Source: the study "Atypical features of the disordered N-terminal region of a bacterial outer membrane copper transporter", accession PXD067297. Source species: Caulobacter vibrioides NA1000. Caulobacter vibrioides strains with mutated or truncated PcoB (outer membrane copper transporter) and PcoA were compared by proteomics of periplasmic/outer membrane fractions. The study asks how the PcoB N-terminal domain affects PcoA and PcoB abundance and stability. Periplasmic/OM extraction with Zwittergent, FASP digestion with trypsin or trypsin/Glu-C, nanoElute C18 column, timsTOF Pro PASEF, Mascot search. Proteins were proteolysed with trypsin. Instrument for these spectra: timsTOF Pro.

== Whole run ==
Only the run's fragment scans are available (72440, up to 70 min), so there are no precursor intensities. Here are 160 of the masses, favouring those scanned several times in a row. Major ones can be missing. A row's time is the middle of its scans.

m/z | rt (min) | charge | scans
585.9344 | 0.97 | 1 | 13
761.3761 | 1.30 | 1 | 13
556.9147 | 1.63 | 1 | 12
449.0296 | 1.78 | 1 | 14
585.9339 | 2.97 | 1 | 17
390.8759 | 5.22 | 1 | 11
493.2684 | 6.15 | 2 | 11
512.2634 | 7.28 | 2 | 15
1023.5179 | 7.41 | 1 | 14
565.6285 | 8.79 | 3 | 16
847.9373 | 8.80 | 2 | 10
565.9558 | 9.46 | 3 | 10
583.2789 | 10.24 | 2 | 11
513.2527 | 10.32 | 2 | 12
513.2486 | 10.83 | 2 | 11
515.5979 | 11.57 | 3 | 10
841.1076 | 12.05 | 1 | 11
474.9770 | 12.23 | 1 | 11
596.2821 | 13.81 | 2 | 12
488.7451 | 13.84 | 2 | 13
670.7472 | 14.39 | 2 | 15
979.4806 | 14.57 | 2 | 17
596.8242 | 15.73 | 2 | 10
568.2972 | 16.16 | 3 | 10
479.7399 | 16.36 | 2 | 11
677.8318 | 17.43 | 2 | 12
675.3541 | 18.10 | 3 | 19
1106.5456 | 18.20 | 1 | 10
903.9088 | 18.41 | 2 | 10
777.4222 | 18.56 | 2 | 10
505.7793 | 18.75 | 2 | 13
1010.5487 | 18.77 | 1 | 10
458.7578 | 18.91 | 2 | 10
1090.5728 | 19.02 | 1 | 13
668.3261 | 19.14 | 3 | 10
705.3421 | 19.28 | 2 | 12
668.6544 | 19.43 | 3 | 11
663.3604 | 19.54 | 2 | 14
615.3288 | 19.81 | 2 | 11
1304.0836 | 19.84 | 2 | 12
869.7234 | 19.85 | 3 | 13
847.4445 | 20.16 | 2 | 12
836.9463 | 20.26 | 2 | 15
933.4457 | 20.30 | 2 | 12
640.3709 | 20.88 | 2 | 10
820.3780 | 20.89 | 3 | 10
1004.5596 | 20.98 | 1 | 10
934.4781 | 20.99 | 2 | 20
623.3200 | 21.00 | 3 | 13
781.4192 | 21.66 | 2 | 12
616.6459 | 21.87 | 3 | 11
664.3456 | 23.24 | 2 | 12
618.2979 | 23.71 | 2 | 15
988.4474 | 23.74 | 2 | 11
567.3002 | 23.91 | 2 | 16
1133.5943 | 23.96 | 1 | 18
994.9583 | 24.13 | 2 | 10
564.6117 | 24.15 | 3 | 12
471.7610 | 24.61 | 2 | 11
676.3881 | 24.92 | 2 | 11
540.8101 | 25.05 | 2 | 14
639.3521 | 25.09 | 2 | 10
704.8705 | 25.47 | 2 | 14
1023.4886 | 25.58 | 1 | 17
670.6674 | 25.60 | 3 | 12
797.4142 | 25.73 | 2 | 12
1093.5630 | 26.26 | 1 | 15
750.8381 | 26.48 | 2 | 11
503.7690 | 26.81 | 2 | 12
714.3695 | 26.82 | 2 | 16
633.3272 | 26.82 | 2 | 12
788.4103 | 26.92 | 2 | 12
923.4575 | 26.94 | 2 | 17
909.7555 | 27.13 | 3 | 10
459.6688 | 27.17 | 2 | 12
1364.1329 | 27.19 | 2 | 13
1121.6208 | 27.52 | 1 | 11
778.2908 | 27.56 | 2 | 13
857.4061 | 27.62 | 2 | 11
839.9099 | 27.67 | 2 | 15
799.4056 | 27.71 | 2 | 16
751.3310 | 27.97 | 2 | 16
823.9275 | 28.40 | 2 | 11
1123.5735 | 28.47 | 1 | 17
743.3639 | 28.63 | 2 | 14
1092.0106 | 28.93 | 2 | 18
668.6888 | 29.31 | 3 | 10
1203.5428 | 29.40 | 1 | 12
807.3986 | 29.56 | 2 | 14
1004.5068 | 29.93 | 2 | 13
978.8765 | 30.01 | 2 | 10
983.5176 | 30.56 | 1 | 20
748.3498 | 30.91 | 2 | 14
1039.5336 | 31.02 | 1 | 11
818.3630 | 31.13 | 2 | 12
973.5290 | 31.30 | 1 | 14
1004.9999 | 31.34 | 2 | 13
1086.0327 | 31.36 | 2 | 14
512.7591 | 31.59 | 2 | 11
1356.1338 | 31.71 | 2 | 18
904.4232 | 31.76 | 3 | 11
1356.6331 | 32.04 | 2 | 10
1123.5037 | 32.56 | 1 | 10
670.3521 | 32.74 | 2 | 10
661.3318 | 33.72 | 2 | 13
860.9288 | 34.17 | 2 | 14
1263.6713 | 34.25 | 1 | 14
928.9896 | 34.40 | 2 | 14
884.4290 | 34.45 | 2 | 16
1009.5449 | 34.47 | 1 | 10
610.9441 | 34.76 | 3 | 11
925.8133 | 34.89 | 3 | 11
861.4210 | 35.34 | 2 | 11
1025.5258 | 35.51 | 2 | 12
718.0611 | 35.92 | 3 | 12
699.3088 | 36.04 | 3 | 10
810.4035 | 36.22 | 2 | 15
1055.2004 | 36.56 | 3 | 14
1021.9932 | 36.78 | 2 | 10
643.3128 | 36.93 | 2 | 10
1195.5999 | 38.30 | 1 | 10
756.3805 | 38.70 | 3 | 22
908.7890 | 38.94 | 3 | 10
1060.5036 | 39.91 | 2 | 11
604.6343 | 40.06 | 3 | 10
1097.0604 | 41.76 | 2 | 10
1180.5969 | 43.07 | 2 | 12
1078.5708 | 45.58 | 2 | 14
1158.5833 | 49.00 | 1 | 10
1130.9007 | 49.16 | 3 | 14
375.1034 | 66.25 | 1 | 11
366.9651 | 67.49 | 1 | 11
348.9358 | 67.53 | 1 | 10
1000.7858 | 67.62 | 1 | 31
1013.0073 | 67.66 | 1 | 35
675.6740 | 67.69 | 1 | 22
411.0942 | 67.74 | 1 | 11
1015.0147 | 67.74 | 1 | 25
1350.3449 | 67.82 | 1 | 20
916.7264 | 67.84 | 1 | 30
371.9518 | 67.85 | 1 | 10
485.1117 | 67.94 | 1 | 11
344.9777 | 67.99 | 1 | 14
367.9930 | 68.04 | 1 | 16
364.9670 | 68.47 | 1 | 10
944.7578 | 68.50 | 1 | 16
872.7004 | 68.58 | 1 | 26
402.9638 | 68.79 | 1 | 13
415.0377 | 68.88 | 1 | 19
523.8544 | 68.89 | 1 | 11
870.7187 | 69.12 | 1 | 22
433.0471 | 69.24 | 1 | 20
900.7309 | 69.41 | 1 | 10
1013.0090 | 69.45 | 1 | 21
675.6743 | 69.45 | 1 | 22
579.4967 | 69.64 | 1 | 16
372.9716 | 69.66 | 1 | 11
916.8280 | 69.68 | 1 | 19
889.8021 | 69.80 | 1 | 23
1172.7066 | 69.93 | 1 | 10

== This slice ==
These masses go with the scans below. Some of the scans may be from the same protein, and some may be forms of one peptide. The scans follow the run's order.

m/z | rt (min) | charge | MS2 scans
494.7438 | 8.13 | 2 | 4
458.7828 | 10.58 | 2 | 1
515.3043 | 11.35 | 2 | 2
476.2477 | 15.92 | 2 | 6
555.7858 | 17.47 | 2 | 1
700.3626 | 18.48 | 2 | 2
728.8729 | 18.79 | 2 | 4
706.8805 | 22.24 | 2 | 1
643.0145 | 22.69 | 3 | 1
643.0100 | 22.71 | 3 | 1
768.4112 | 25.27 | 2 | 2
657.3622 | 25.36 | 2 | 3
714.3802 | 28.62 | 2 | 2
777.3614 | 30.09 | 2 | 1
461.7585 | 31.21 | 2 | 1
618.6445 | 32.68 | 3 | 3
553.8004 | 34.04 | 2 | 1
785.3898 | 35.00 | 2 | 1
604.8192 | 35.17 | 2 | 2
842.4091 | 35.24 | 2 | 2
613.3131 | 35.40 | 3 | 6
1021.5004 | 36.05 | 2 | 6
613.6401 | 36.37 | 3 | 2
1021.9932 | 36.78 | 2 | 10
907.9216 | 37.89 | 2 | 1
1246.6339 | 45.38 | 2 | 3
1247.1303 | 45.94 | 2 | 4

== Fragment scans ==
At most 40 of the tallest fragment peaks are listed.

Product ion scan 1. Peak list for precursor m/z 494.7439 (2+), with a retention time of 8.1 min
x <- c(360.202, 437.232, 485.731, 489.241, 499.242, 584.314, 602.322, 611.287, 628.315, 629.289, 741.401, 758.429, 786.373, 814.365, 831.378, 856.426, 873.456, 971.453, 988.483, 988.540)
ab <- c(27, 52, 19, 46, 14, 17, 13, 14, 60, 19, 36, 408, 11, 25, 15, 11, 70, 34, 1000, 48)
Top hit: DDIREGQR
Estimated confidence: 99%
Assignments:
360.202  y3
437.232  y7(2+)
489.241  y4
611.287  b5-H2O
628.315  y5-NH3
629.289  b5
741.401  y6-NH3
758.429  y6
786.373  a7
814.365  b7
856.426  y7-NH3
873.456  y7
988.483  prec

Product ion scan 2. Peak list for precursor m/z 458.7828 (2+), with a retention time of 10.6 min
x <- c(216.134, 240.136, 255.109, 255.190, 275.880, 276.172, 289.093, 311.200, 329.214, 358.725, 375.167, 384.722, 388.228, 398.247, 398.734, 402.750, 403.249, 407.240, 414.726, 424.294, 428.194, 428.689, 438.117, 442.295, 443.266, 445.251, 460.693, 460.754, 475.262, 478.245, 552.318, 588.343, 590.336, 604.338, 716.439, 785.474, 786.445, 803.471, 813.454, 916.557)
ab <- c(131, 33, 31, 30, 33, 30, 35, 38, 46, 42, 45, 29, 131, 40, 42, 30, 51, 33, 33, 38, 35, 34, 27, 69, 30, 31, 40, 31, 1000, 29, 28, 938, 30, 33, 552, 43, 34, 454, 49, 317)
Top hit: ISKISGGVR
Estimated confidence: 99%
Assignments:
216.134  internal SK
329.214  b3
358.725  y7(2+)
388.228  y4
424.294  b4-H2O
442.295  b4
475.262  y5
588.343  y6
716.439  y7
786.445  y8-NH3
803.471  y8
916.557  prec

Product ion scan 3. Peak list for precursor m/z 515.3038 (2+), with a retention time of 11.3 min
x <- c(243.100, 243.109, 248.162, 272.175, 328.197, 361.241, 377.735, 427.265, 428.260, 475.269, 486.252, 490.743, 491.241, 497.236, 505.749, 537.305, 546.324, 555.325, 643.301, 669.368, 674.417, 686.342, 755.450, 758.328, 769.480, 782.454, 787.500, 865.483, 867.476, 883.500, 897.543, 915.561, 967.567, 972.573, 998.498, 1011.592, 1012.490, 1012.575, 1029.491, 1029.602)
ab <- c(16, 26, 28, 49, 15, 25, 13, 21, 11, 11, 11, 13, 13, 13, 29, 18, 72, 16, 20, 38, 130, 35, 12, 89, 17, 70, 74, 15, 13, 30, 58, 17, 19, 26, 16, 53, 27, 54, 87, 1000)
Top hit: GGQIKANLTK
Estimated confidence: 99%
Assignments:
243.109  b3
248.162  y2
361.241  y3
427.265  internal GQIK
537.305  b6-H2O
546.324  y5
555.325  b6
669.368  b7
674.417  y6
769.480  y7-H2O
782.454  b8
787.500  y7
865.483  b9-H2O
883.500  b9
897.543  y8-H2O
915.561  y8
972.573  y9
1029.602  prec

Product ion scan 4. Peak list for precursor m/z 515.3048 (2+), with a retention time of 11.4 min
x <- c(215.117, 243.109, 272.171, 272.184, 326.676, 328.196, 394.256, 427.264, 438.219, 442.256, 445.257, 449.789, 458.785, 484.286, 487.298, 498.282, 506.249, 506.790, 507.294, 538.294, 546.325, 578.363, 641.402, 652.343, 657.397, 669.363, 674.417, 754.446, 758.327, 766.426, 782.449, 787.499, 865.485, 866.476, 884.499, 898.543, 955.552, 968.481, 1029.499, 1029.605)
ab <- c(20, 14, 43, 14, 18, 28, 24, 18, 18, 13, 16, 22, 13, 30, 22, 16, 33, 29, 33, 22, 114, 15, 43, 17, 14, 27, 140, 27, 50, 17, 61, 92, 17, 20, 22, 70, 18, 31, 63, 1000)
Same precursor as scan 3 and at about the same time. The peaks in common include that scan's b3, b7, b8, y5, y6 and y7.
Top hit: GGQIKANLTK
Estimated confidence: 99%
Assignments:
215.117  a3
243.109  b3
326.676  b7-NH3(2+)
394.256  y7(2+)
427.264  internal GQIK
442.256  b9(2+)
484.286  b5
506.790  prec-NH3(2+)
507.294  prec-NH3(2+) 13C
538.294  b6-NH3
546.325  y5
652.343  b7-NH3
657.397  y6-NH3
669.363  b7
674.417  y6
782.449  b8
787.499  y7
865.485  b9-H2O
866.476  b9-NH3
898.543  y8-NH3
955.552  y9-NH3
1029.605  prec

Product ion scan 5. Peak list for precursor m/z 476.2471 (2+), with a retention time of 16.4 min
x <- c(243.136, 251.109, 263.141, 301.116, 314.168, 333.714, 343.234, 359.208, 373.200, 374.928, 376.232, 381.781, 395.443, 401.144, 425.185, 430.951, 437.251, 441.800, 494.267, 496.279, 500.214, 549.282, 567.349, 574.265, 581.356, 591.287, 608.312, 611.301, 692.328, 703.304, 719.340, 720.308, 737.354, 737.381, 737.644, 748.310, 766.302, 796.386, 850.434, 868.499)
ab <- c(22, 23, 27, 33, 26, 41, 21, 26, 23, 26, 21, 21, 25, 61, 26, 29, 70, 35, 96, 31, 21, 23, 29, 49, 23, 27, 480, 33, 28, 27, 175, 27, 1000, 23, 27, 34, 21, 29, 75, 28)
Top hit: TLENGYVR
Estimated confidence: 99%
Assignments:
301.116  internal ENG
437.251  y3
494.267  y4
591.287  y5-NH3
608.312  y5
719.340  y6-H2O
737.354  y6
850.434  y7

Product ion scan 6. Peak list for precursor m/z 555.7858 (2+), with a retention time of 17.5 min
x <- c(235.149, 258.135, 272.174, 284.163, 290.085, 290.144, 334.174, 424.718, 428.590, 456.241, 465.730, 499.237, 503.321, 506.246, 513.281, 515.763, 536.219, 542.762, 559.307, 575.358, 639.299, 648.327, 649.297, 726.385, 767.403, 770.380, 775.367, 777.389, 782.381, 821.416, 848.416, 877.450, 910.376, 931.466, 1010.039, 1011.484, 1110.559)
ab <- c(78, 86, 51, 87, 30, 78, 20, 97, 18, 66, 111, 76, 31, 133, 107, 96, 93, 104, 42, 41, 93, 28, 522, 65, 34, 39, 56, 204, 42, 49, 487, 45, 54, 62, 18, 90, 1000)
Top hit: VYAKLMDDR
Estimated confidence: 99%
Assignments:
235.149  a2
290.144  y2
334.174  b3
424.718  y7(2+)
506.246  y8(2+)
536.219  y4
575.358  b5
649.297  y5
777.389  y6
821.416  b7
848.416  y7
1011.484  y8
1110.559  prec

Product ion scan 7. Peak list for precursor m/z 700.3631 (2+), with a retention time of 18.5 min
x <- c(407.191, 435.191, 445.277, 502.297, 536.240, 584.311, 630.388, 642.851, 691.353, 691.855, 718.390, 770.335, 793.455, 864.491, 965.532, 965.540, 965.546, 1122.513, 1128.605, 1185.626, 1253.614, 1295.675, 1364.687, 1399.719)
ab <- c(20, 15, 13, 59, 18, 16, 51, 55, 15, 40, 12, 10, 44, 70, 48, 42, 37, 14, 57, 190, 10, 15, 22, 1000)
Top hit: DVGYTAYKGGQIK
Estimated confidence: 99%
Assignments:
407.191  a4
435.191  b4
445.277  y4
502.297  y5
536.240  b5
584.311  y11-H2O(2+)
630.388  y6
642.851  y12(2+)
691.353  prec-H2O(2+)
691.855  prec-NH3(2+)
770.335  b7
793.455  y7
864.491  y8
965.540  y9
1122.513  b11-H2O
1128.605  y10
1185.626  y11
1253.614  b12
1399.719  prec

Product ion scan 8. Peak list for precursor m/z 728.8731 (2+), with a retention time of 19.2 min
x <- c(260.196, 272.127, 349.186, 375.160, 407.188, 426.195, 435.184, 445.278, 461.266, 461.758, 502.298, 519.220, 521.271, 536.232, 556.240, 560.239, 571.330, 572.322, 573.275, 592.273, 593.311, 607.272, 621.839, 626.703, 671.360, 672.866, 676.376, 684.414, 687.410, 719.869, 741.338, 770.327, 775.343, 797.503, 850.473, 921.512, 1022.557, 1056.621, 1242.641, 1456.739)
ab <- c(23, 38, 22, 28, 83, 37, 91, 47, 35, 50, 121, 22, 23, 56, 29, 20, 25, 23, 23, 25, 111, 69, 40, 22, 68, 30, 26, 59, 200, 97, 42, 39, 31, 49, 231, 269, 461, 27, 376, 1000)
Relative to scan 7, this peptide measures about 57.02 Da heavier. The peaks in common include scan 7's b4, b5, b7, y4 and y5. Shifted by that mass: that scan's y6 to 687.410, y7 to 850.473, y8 to 921.512, y9 to 1022.557, y11 to 1242.641.
Top hit: DVGYTAYK[+57.0215]GGQIK
Estimated confidence: 75%
Assignments:
260.196  y2
272.127  b3
349.186  internal YK[+57.0215]
407.188  a4
435.184  b4
445.278  y4
461.266  y8(2+)
502.298  y5
521.271  internal TAYK[+57.0215]
536.232  b5
593.311  y10(2+)
607.272  b6
671.360  y12(2+)
687.410  y6
719.869  prec-H2O(2+)
770.327  b7
850.473  y7
921.512  y8
1022.557  y9
1242.641  y11
1456.739  prec

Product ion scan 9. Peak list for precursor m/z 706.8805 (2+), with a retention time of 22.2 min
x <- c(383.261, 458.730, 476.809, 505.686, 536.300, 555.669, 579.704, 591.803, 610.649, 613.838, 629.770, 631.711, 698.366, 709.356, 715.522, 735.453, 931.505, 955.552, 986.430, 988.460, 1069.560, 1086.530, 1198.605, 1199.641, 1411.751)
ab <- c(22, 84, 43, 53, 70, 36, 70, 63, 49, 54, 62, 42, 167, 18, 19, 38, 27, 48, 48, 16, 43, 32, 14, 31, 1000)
Compared with scan 5, the neutral mass is about 461.27 Da heavier. Moved by the same mass: scan 5's y4 to 955.552 (y8 here), y5 to 1069.560 (y9 here), y6 to 1198.605 (y10 here).
Top hit: TLENGYVRVYAK
Estimated confidence: 75%
Assignments:
458.730  b8-NH3(2+)
698.366  prec-NH3(2+)
735.453  y6
955.552  y8
1069.560  y9
1198.605  y10

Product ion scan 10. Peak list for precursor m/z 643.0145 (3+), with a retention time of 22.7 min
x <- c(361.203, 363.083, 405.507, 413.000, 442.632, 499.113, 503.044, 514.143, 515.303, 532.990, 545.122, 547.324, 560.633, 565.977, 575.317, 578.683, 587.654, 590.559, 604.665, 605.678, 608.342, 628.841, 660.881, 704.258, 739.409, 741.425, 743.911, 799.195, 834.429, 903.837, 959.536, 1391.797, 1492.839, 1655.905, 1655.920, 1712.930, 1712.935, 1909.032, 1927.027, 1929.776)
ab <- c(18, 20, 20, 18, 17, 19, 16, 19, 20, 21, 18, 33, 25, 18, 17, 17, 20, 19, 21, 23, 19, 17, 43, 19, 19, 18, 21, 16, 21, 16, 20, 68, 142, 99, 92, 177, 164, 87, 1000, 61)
Relative to scan 7, this peptide measures about 527.31 Da heavier. Moved by the same mass: that scan's y8 to 1391.797 (y13 here), y9 to 1492.839 (y14 here), y10 to 1655.905 (y15 here), y11 to 1712.935 (y16 here).
Top hit: DVGYTAYKGGQIKANLTK
Estimated confidence: 90%
Assignments:
515.303  y10(2+)
604.665  y17(3+)
660.881  y12(2+)
1391.797  y13
1492.839  y14
1655.905  y15
1712.935  y16
1927.027  prec

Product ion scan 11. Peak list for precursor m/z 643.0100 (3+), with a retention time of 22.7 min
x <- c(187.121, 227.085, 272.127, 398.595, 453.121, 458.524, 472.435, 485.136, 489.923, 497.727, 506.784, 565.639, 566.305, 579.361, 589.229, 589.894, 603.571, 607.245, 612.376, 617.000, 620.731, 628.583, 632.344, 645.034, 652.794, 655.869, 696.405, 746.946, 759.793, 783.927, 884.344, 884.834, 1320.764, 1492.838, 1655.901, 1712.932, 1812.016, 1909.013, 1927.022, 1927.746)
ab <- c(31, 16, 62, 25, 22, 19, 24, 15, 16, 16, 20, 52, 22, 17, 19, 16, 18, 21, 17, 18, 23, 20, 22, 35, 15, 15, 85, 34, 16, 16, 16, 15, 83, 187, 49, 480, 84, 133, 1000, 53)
Same precursor as scan 10 and at about the same time. Recurring here: that scan's y14, y15 and y16.
Top hit: DVGYTAYKGGQIKANLTK
Estimated confidence: 90%
Assignments:
272.127  b3
497.727  b10-H2O(2+)
506.784  y10-NH3(2+)
579.361  y11(2+)
696.405  y13(2+)
1320.764  y12
1492.838  y14
1655.901  y15
1712.932  y16
1812.016  y17
1927.022  prec

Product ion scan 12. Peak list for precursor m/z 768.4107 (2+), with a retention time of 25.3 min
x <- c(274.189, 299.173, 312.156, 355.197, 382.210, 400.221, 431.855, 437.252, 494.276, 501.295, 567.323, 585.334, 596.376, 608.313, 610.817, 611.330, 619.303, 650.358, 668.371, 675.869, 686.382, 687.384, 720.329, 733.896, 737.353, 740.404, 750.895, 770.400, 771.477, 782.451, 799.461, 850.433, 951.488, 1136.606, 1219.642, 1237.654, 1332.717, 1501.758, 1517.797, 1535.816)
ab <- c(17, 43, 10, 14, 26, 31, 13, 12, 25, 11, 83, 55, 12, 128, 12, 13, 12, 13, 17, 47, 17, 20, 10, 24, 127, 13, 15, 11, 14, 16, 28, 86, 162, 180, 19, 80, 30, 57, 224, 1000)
Relative to scan 5, this peptide measures about 584.33 Da heavier. Shared peaks include scan 5's y3, y4, y5, y6 and y7.
Top hit: ANLTK[+57.0215]TLENGYVR
Estimated confidence: 90%
Assignments:
274.189  y2
299.173  b3
382.210  b4-H2O
400.221  b4
437.252  y3
494.276  y4
567.323  b5-H2O
585.334  b5
608.313  y5
610.817  y10-NH3(2+)
668.371  b6-H2O
675.869  y11(2+)
686.382  b6
720.329  y6-NH3
737.353  y6
782.451  b7-NH3
799.461  b7
850.433  y7
951.488  y8
1136.606  y9
1219.642  y10-H2O
1237.654  y10
1332.717  y11-H2O
1535.816  prec

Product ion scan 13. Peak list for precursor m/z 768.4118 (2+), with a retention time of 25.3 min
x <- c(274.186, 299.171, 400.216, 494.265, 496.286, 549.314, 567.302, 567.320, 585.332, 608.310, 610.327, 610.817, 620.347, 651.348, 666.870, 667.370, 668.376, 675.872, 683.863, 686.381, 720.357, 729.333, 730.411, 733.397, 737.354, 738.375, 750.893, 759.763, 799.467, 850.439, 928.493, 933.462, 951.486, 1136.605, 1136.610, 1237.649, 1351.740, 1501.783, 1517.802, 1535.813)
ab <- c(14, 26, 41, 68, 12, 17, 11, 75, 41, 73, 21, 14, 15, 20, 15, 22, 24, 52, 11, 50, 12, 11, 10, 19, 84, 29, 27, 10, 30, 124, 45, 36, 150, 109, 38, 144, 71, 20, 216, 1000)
The same precursor as scan 12 and at about the same time. Recurring here: scan 12's y4, y5, y6, y7, y8, y9, y10 and y11(2+).
Top hit: ANLTK[+57.0215]TLENGYVR
Estimated confidence: 90%
Assignments:
274.186  y2
299.171  b3
400.216  b4
494.265  y4
567.320  b5-H2O
585.332  b5
608.310  y5
610.327  y10-H2O(2+)
610.817  y10-NH3(2+)
666.870  y11-H2O(2+)
667.370  y11-H2O(2+) 13C
668.376  b6-H2O
675.872  y11(2+)
686.381  b6
737.354  y6
799.467  b7
850.439  y7
928.493  b8
933.462  y8-H2O
951.486  y8
1136.605  y9
1237.649  y10
1535.813  prec

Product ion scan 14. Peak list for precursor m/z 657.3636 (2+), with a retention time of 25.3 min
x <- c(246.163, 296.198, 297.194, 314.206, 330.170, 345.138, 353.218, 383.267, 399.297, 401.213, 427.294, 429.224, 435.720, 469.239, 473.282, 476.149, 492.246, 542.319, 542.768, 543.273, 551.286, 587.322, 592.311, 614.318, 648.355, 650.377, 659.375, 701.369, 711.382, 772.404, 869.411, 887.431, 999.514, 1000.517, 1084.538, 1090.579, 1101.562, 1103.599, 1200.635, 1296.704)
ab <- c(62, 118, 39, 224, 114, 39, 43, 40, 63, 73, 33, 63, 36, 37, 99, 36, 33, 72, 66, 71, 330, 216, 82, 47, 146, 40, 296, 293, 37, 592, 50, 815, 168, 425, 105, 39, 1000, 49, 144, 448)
Top hit: IVTLDANNNIAR
Estimated confidence: 99%
Assignments:
296.198  b3-H2O
314.206  b3
399.297  a4
427.294  b4
473.282  y4
492.246  y9-NH3(2+)
542.319  b5
542.768  y10-NH3(2+)
543.273  y10-NH3(2+) 13C
551.286  y10(2+)
587.322  y5
592.311  y11-NH3(2+)
648.355  prec-H2O(2+)
701.369  y6
772.404  y7
869.411  y8-H2O
887.431  y8
1000.517  y9
1084.538  y10-NH3
1101.562  y10
1200.635  y11

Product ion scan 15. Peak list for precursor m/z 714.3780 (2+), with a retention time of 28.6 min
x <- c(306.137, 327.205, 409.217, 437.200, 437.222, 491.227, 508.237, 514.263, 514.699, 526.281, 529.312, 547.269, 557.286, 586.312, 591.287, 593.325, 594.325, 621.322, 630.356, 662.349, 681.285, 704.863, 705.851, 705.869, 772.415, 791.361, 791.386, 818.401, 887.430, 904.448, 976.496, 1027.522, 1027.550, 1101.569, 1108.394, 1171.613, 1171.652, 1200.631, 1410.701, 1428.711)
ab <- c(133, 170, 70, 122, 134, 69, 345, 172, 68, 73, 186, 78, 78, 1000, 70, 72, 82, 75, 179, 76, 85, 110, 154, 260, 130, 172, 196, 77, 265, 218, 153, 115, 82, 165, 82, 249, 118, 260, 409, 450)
Against scan 14, this peptide measures about 114.03 Da heavier. Shared peaks include that scan's y7, y8, y10 and y11.
Top hit: NIVTLDANNNIAR
Estimated confidence: 70%
Assignments:
327.205  b3
705.869  prec-NH3(2+)
772.415  y7
887.430  y8
1101.569  y10
1200.631  y11

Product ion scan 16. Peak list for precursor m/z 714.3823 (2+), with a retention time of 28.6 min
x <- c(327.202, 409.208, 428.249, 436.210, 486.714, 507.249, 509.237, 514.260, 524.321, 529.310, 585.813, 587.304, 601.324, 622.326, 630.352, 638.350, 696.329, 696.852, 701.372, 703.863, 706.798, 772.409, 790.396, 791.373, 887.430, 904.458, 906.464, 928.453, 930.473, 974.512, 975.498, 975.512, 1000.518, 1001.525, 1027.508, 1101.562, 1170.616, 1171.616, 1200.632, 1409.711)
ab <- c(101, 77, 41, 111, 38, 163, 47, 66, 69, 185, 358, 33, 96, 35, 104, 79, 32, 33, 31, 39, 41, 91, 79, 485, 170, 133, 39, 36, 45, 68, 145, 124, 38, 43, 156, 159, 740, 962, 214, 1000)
Against scan 14, this peptide measures about 114.04 Da heavier. The peaks in common include that scan's y6, y7, y8, y9, y10 and y11. Moved by the same mass: that scan's b3 to 428.249 (b4 here).
Top hit: NIVTLDANNNIAR
Estimated confidence: 90%
Assignments:
327.202  b3
428.249  b4
638.350  b6-H2O
701.372  y6
772.409  y7
887.430  y8
1000.518  y9
1001.525  y9 13C
1101.562  y10
1200.632  y11

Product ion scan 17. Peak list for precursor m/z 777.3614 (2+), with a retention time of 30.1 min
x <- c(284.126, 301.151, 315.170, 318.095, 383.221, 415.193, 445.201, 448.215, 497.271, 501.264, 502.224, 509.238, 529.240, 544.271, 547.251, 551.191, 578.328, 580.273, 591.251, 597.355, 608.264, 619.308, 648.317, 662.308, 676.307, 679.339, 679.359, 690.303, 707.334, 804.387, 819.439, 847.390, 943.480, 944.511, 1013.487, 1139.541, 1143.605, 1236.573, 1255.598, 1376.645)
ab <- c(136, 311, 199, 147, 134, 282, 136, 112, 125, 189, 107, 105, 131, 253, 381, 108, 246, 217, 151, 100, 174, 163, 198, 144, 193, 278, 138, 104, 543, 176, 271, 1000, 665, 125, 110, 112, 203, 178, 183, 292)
Top hit: VTGTNAYPTFSNPAN
Estimated confidence: 90%
Assignments:
284.126  y3-NH3
301.151  y3
415.193  y4
502.224  y5
509.238  internal YPTF
544.271  b6
547.251  internal PTFSN
679.339  a7
690.303  b7-NH3
707.334  b7
804.387  b8
847.390  y8
1139.541  b11

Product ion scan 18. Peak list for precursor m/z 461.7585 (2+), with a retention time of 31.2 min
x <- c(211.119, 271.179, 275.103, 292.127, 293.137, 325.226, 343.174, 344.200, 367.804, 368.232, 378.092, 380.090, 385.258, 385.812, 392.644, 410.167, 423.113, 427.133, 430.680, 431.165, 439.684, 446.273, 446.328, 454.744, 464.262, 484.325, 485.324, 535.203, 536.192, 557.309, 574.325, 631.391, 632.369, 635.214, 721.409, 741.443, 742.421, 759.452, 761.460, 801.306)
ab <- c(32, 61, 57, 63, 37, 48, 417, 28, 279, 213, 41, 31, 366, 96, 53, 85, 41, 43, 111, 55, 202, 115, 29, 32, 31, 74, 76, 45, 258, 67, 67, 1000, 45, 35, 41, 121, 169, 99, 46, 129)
Top hit: YQFVPIR
Estimated confidence: 99%
Assignments:
271.179  y2-NH3
275.103  b2-NH3
292.127  b2
344.200  internal FVP
368.232  y3-NH3
385.258  y3
484.325  y4
631.391  y5
742.421  y6-NH3
759.452  y6

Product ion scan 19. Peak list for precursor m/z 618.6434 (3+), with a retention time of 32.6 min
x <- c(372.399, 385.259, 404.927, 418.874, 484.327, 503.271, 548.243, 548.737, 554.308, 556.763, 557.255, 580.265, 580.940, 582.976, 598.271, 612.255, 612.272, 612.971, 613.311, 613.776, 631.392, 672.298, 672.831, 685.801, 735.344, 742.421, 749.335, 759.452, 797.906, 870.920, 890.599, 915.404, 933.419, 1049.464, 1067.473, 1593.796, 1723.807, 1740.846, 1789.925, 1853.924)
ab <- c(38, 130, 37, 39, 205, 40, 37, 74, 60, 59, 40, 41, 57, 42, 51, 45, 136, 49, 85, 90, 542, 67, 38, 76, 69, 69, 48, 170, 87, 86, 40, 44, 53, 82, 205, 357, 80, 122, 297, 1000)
Compared with scan 18, the neutral mass is about 931.41 Da heavier. Shared peaks include scan 18's y3, y4, y5 and y6.
Top hit: LM[+15.9949]DDRTPSYQFVPIR
Estimated confidence: 90%
Assignments:
385.259  y3
484.327  y4
548.243  b9(2+)
612.272  b10(2+)
612.971  prec-NH3(3+)
631.392  y5
685.801  b11(2+)
735.344  b12(2+)
742.421  y6-NH3
759.452  y6
870.920  y14(2+)
915.404  b8-NH3
1593.796  y13
1723.807  y14-NH3
1740.846  y14
1853.924  prec

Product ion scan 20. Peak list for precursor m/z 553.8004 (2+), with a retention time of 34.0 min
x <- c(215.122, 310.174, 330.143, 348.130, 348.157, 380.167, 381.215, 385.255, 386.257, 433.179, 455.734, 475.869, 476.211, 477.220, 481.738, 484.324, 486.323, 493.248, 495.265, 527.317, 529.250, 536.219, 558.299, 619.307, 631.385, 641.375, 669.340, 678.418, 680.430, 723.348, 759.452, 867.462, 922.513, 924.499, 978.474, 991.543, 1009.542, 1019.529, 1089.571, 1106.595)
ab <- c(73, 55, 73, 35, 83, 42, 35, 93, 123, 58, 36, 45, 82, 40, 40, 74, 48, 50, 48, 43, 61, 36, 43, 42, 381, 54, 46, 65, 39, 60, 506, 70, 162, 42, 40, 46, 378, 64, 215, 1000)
Compared with scan 18, the neutral mass is about 184.08 Da heavier. Recurring here: that scan's y3, y4, y5 and y6. Moved by the same mass: that scan's b2 to 476.211 (b4 here).
Top hit: PSYQFVPIR
Estimated confidence: 99%
Assignments:
330.143  b3-H2O
348.157  b3
385.255  y3
476.211  b4
484.324  y4
631.385  y5
759.452  y6
922.513  y7
991.543  y8-H2O
1009.542  y8
1106.595  prec

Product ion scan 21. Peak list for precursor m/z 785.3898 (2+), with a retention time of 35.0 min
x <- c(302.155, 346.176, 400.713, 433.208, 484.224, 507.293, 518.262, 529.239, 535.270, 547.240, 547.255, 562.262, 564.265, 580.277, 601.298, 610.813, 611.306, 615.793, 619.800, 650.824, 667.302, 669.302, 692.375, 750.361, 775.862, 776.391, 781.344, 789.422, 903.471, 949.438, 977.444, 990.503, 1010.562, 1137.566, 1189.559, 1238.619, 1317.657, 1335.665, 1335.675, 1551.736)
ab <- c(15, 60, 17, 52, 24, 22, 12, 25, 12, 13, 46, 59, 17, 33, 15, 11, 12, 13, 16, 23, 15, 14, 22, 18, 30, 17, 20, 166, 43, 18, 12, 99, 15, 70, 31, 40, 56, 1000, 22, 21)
Top hit: AYPTFSNPANFNVK
Estimated confidence: 99%
Assignments:
346.176  internal PTF
433.208  b4
507.293  y4
562.262  b5-H2O
580.277  b5
610.813  y11-H2O(2+)
611.306  y11-NH3(2+)
619.800  y11(2+)
667.302  b6
692.375  y6
776.391  prec-H2O(2+)
781.344  b7
789.422  y7
903.471  y8
949.438  b9
990.503  y9
1137.566  y10
1238.619  y11
1317.657  y12-H2O
1335.665  y12

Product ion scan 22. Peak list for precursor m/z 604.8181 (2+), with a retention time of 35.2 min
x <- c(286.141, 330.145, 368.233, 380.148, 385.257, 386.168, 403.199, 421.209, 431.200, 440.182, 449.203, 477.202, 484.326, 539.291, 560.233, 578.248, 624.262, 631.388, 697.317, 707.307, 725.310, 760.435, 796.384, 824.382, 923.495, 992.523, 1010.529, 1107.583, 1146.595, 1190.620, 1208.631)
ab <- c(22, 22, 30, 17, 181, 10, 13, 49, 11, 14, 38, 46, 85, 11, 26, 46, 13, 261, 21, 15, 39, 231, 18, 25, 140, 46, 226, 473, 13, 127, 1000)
Relative to scan 20, the neutral mass is about 102.04 Da heavier. Recurring here: that scan's y3, y4 and y5. Shifted by that mass: that scan's b4 to 578.248 (b5 here).
Top hit: TPSYQ[+0.9840]FVPIR
Estimated confidence: 99%
Assignments:
286.141  b3
368.233  y3-NH3
380.148  internal SYQ[+0.9840]
385.257  y3
421.209  a4
431.200  b4-H2O
440.182  internal YQ[+0.9840]F
449.203  b4
484.326  y4
560.233  b5-H2O
578.248  b5
624.262  internal PSYQ[+0.9840]F
631.388  y5
697.317  a6
707.307  b6-H2O
725.310  b6
760.435  y6
796.384  a7
824.382  b7
923.495  y7
992.523  y8-H2O
1010.529  y8
1107.583  y9
1208.631  prec

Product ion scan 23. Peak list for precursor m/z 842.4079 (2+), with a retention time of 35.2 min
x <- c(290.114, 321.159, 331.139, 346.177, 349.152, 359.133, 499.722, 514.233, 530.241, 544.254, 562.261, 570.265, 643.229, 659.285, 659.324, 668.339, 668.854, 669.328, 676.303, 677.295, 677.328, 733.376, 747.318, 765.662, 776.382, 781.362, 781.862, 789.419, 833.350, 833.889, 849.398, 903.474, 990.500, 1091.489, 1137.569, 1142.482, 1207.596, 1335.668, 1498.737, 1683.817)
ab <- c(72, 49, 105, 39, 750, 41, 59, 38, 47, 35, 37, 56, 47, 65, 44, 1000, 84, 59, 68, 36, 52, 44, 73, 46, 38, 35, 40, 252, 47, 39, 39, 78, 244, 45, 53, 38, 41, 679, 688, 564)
Relative to scan 21, this peptide measures about 114.04 Da heavier. Recurring here: that scan's y7, y8, y9, y10 and y12.
Top hit: NAYPTFSNPANFNVK
Estimated confidence: 90%
Assignments:
321.159  a3
331.139  b3-H2O
346.177  internal PTF
349.152  b3
544.254  internal PANFN
659.324  y12-H2O(2+)
668.339  y12(2+)
676.303  b6-H2O
677.295  b6-NH3
776.382  y14-H2O(2+)
781.362  b7
789.419  y7
833.889  prec-NH3(2+)
903.474  y8
990.500  y9
1137.569  y10
1335.668  y12
1498.737  y13
1683.817  prec

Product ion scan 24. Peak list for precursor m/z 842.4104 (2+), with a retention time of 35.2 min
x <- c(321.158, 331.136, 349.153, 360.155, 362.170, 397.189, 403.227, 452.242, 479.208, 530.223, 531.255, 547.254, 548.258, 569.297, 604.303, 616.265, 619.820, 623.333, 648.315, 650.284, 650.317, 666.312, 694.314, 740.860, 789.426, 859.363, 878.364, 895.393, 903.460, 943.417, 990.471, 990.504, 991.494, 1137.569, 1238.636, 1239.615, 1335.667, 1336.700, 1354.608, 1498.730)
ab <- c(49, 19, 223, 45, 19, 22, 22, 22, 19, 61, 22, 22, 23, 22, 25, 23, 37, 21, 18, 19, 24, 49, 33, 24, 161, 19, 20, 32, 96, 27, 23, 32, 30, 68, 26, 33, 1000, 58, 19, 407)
The same precursor as scan 23 and at about the same time. The peaks in common include scan 23's b3, y7, y8, y9, y10, y12 and y13.
Top hit: NAYPTFSNPANFNVK
Estimated confidence: 99%
Assignments:
321.158  a3
331.136  b3-H2O
349.153  b3
362.170  internal YPT
452.242  y8(2+)
530.223  b5-NH3
547.254  b5
569.297  y10(2+)
604.303  y5-NH3
619.820  y11(2+)
694.314  b6
740.860  y13-H2O(2+)
789.426  y7
878.364  b8-NH3
895.393  b8
903.460  y8
990.504  y9
1137.569  y10
1238.636  y11
1335.667  y12
1498.730  y13

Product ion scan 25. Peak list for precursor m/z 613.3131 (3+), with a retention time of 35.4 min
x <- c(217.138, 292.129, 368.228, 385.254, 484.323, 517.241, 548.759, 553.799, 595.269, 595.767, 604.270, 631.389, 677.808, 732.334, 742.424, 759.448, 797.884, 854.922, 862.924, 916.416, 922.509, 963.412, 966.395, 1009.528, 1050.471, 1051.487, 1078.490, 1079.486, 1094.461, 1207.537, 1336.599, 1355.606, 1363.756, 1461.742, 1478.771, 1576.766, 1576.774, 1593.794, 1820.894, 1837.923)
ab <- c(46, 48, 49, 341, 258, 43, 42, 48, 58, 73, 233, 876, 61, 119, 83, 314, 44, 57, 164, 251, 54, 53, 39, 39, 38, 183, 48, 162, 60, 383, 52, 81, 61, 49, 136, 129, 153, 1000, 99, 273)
Against scan 19, the neutral mass is about 15.99 Da lighter. The peaks in common include scan 19's y3, y4, y5, y6 and y13. Shifted by that mass, divided by the ion's charge: that scan's b10(2+) to 604.270, b11(2+) to 677.808, y14(2+) to 862.924.
Top hit: LMDDRTPSYQFVPIR
Estimated confidence: 99%
Assignments:
217.138  a2
292.129  internal YQ
368.228  y3-NH3
385.254  y3
484.323  y4
553.799  y9(2+)
595.269  b10-H2O(2+)
595.767  b10-NH3(2+)
604.270  b10(2+)
631.389  y5
677.808  b11(2+)
732.334  b6
742.424  y6-NH3
759.448  y6
862.924  y14(2+)
916.416  b8
922.509  y7
1009.528  y8
1051.487  a9
1079.486  b9
1207.537  b10
1336.599  b11-H2O
1363.756  y11
1461.742  y12-NH3
1478.771  y12
1576.774  y13-NH3
1593.794  y13
1837.923  prec

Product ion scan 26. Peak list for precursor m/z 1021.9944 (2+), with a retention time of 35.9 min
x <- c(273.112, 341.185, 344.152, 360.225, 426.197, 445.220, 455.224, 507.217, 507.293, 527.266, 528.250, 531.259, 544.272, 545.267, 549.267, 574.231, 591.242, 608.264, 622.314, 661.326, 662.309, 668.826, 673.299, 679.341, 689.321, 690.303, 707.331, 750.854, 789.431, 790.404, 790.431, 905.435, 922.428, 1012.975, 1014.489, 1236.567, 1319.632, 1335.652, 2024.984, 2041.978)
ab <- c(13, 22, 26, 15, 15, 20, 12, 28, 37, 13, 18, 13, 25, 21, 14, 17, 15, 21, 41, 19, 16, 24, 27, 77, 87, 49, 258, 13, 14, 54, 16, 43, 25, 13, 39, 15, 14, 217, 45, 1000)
Against scan 17, the neutral mass is about 489.27 Da heavier. Shared peaks include scan 17's b6 and b7. Shifted by that mass: that scan's y3 to 790.404 (y7 here).
Top hit: VTGTNAYPTFSNPAN[+0.9840]FNVK
Estimated confidence: 85%
Assignments:
341.185  b4-H2O
360.225  y3
455.224  b5-H2O
507.293  y4
544.272  b6
622.314  y5
668.826  y12(2+)
679.341  a7
689.321  b7-H2O
690.303  b7-NH3
707.331  b7
790.404  y7
905.435  b9
1012.975  prec-H2O(2+)
1236.567  b12-NH3
1319.632  y12-NH3

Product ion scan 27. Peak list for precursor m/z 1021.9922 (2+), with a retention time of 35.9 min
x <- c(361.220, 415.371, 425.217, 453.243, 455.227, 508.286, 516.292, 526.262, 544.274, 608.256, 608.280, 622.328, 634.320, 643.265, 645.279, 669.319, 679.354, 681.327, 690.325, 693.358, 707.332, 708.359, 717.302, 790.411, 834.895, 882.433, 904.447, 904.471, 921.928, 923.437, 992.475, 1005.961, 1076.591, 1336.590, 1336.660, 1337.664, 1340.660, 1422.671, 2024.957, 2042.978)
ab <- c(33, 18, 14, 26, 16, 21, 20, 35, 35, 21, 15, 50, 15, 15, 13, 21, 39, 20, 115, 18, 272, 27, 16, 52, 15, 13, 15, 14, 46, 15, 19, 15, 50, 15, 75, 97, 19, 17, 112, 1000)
Same precursor as scan 26 and at about the same time. A modification may sit on another residue here, which would move the fragments between the two sites. Shared peaks include that scan's b6, b7, y5 and y7.
Top hit: VTGTNAYPTFSNPANFN[+0.9840]VK
Estimated confidence: 65%
Could also be: VTGTNAYPTFSNPAN[+0.9840]FNVK (prob. 15%)
The doubt is over which residue is modified.
Assignments under the best match:
455.227  b5-H2O
508.286  y4
526.262  b6-H2O
544.274  b6
622.328  y5
693.358  y6
707.332  b7
790.411  y7
904.447  y8
921.928  y17(2+)
1336.660  y12
1337.664  y12 13C
2042.978  prec

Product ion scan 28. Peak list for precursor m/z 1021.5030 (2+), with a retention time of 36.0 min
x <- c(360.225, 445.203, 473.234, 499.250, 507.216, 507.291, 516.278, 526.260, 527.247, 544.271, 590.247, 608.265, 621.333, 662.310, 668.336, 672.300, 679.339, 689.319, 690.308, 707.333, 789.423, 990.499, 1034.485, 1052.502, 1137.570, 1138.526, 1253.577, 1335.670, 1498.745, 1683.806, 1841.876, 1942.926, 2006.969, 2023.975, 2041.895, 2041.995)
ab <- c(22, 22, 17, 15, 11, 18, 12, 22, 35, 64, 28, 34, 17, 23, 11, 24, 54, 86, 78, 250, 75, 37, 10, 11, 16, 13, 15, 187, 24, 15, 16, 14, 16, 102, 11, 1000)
Against scan 26, this peptide measures about 0.98 Da lighter. Recurring here: that scan's b6, b7, y3 and y4. Shifted by that mass, divided by the ion's charge: scan 26's y5 to 621.333, y7 to 789.423, y12(2+) to 668.336.
Top hit: VTGTNAYPTFSNPANFNVK
Estimated confidence: 99%
Assignments:
360.225  y3
473.234  b5
507.291  y4
516.278  a6
526.260  b6-H2O
527.247  b6-NH3
544.271  b6
621.333  y5
668.336  y12(2+)
679.339  a7
689.319  b7-H2O
690.308  b7-NH3
707.333  b7
789.423  y7
990.499  y9
1034.485  b10-H2O
1052.502  b10
1137.570  y10
1253.577  b12
1335.670  y12
1683.806  y15
1841.876  y17
1942.926  y18
2041.995  prec

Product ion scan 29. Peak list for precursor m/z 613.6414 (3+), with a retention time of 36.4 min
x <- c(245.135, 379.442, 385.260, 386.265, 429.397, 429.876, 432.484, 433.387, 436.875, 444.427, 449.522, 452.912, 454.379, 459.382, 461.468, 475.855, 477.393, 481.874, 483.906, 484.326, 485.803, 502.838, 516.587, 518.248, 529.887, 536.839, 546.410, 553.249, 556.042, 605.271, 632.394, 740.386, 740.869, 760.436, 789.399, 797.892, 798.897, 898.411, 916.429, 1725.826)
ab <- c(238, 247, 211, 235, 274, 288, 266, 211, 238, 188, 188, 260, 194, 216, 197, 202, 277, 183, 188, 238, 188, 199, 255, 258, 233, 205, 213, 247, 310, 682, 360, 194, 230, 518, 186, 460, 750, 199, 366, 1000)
Against scan 25, this peptide measures about 0.98 Da heavier. Recurring here: that scan's b8, y3 and y4. Moved by the same mass: scan 25's y6 to 760.436.
Top hit: LMDDRTPSYQ[+0.9840]FVPIR
Estimated confidence: 98%
Assignments:
245.135  b2
385.260  y3
484.326  y4
740.386  y12(2+)
760.436  y6
789.399  y13-NH3(2+)
797.892  y13(2+)
898.411  b8-H2O
916.429  b8
1725.826  y14

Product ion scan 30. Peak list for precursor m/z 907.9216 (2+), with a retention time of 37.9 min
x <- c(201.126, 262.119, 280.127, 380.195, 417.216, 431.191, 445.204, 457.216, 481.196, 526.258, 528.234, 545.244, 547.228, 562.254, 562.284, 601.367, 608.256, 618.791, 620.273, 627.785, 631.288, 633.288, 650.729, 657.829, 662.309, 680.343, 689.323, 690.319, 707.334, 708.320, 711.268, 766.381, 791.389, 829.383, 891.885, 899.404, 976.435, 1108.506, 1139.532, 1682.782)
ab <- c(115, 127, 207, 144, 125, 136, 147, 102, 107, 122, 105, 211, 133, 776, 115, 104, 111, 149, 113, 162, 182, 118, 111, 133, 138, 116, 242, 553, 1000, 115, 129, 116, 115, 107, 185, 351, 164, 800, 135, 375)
Compared with scan 28, the neutral mass is about 227.16 Da lighter. Recurring here: scan 28's b7. Moved by the same mass: scan 28's y4 to 280.127 (y2 here), y7 to 562.254 (y5 here), y12 to 1108.506 (y10 here).
Top hit: VTGTNAYPTFSNPANFN
Estimated confidence: 90%
Assignments:
201.126  b2
262.119  y2-H2O
280.127  y2
526.258  b6-H2O
545.244  y5-NH3
562.254  y5
689.323  b7-H2O
690.319  b7-NH3
707.334  b7
899.404  prec-NH3(2+)
1108.506  y10
1139.532  b11
1682.782  b16

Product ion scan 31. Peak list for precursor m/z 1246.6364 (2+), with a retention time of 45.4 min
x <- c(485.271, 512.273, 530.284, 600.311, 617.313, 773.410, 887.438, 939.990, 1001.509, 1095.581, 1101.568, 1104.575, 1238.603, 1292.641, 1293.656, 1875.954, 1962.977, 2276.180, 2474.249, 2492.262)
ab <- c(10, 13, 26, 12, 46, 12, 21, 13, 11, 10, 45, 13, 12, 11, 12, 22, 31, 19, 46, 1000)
Top hit: TDSLLSPYTSNIVTLDANNNIAR
Estimated confidence: 90%
Assignments:
512.273  b5-H2O
530.284  b5
617.313  b6
887.438  y8
1101.568  y10
1292.641  b12
1875.954  y17
1962.977  y18
2276.180  y21
2492.262  prec

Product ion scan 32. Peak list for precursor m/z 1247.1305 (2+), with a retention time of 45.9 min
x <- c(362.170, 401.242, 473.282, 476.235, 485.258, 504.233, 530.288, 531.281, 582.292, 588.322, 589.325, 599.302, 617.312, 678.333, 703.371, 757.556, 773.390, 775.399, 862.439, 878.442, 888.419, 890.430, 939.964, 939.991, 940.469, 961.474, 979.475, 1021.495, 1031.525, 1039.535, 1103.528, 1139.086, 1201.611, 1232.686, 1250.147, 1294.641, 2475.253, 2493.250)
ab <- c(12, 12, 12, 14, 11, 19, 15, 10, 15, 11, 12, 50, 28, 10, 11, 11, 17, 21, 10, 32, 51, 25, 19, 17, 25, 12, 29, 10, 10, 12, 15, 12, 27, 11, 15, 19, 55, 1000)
Against scan 31, this peptide measures about 0.99 Da heavier. Recurring here: that scan's b5 and b6. Moved by the same mass: scan 31's y8 to 888.419.
Top hit: TDSLLSPYTSNIVTLDANN[+0.9840]NIAR
Estimated confidence: 50%
Could also be: TDSLLSPYTSNIVTLDAN[+0.9840]NNIAR (prob. 35%)
The doubt is over which residue is modified.
Assignments under the best match:
473.282  y4
530.288  b5
599.302  b6-H2O
617.312  b6
773.390  y7
888.419  y8
890.430  y16(2+)
1139.086  y21(2+)
1201.611  y11
2493.250  prec

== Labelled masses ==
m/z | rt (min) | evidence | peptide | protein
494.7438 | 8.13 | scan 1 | DDIREGQR | TonB-dependent receptor (A0A0H3CB68)
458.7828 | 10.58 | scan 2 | ISKISGGVR | TonB-dependent receptor (A0A0H3CB68)
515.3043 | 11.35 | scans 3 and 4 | GGQIKANLTK | TonB-dependent receptor (A0A0H3CB68)
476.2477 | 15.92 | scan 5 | TLENGYVR | TonB-dependent receptor (A0A0H3CB68)
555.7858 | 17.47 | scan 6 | VYAKLMDDR | TonB-dependent receptor (A0A0H3CB68)
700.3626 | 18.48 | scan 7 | DVGYTAYKGGQIK | TonB-dependent receptor (A0A0H3CB68)
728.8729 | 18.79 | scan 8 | DVGYTAYK[+57.0215]GGQIK (uncertain) | TonB-dependent receptor (A0A0H3CB68), if the peptide is right
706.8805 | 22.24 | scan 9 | TLENGYVRVYAK (uncertain) | TonB-dependent receptor (A0A0H3CB68), if the peptide is right
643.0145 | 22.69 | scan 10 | DVGYTAYKGGQIKANLTK | TonB-dependent receptor (A0A0H3CB68)
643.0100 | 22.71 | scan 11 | DVGYTAYKGGQIKANLTK | TonB-dependent receptor (A0A0H3CB68)
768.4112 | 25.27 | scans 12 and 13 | ANLTK[+57.0215]TLENGYVR | TonB-dependent receptor (A0A0H3CB68)
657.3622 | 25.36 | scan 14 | IVTLDANNNIAR | TonB-dependent receptor (A0A0H3CB68)
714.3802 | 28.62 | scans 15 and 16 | NIVTLDANNNIAR | TonB-dependent receptor (A0A0H3CB68)
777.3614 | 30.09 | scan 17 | VTGTNAYPTFSNPAN | TonB-dependent receptor (A0A0H3CB68)
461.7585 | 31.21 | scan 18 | YQFVPIR | TonB-dependent receptor (A0A0H3CB68)
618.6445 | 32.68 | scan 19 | LM[+15.9949]DDRTPSYQFVPIR | TonB-dependent receptor (A0A0H3CB68)
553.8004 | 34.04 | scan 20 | PSYQFVPIR | TonB-dependent receptor (A0A0H3CB68)
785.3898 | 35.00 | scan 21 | AYPTFSNPANFNVK | TonB-dependent receptor (A0A0H3CB68)
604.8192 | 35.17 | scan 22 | TPSYQ[+0.9840]FVPIR | TonB-dependent receptor (A0A0H3CB68)
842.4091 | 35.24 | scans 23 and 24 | NAYPTFSNPANFNVK | TonB-dependent receptor (A0A0H3CB68)
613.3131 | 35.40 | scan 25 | LMDDRTPSYQFVPIR | TonB-dependent receptor (A0A0H3CB68)
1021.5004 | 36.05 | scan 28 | VTGTNAYPTFSNPANFNVK | TonB-dependent receptor (A0A0H3CB68)
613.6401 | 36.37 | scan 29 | LMDDRTPSYQ[+0.9840]FVPIR | TonB-dependent receptor (A0A0H3CB68)
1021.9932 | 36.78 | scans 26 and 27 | VTGTNAYPTFSNPAN[+0.9840]FNVK | TonB-dependent receptor (A0A0H3CB68)
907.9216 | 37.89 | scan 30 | VTGTNAYPTFSNPANFN | TonB-dependent receptor (A0A0H3CB68)
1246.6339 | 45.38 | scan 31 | TDSLLSPYTSNIVTLDANNNIAR | TonB-dependent receptor (A0A0H3CB68)
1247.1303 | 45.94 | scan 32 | TDSLLSPYTSNIVTLDANN[+0.9840]NIAR (site uncertain) | TonB-dependent receptor (A0A0H3CB68)

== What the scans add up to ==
- Scans 1, 2, 3, 4, 5, 6, 7, 10, 11, 12, 13, 14, 16, 17, 18, 19, 20, 21, 22, 23, 24, 25, 26, 27, 28, 29, 30, 31 and 32: 20 peptides of TonB-dependent receptor (CCNA_03248, A0A0H3CB68). These scans cover residues 228-322 and 347-355 of its 837 residues. Scans 8, 9 and 15 may belong here too.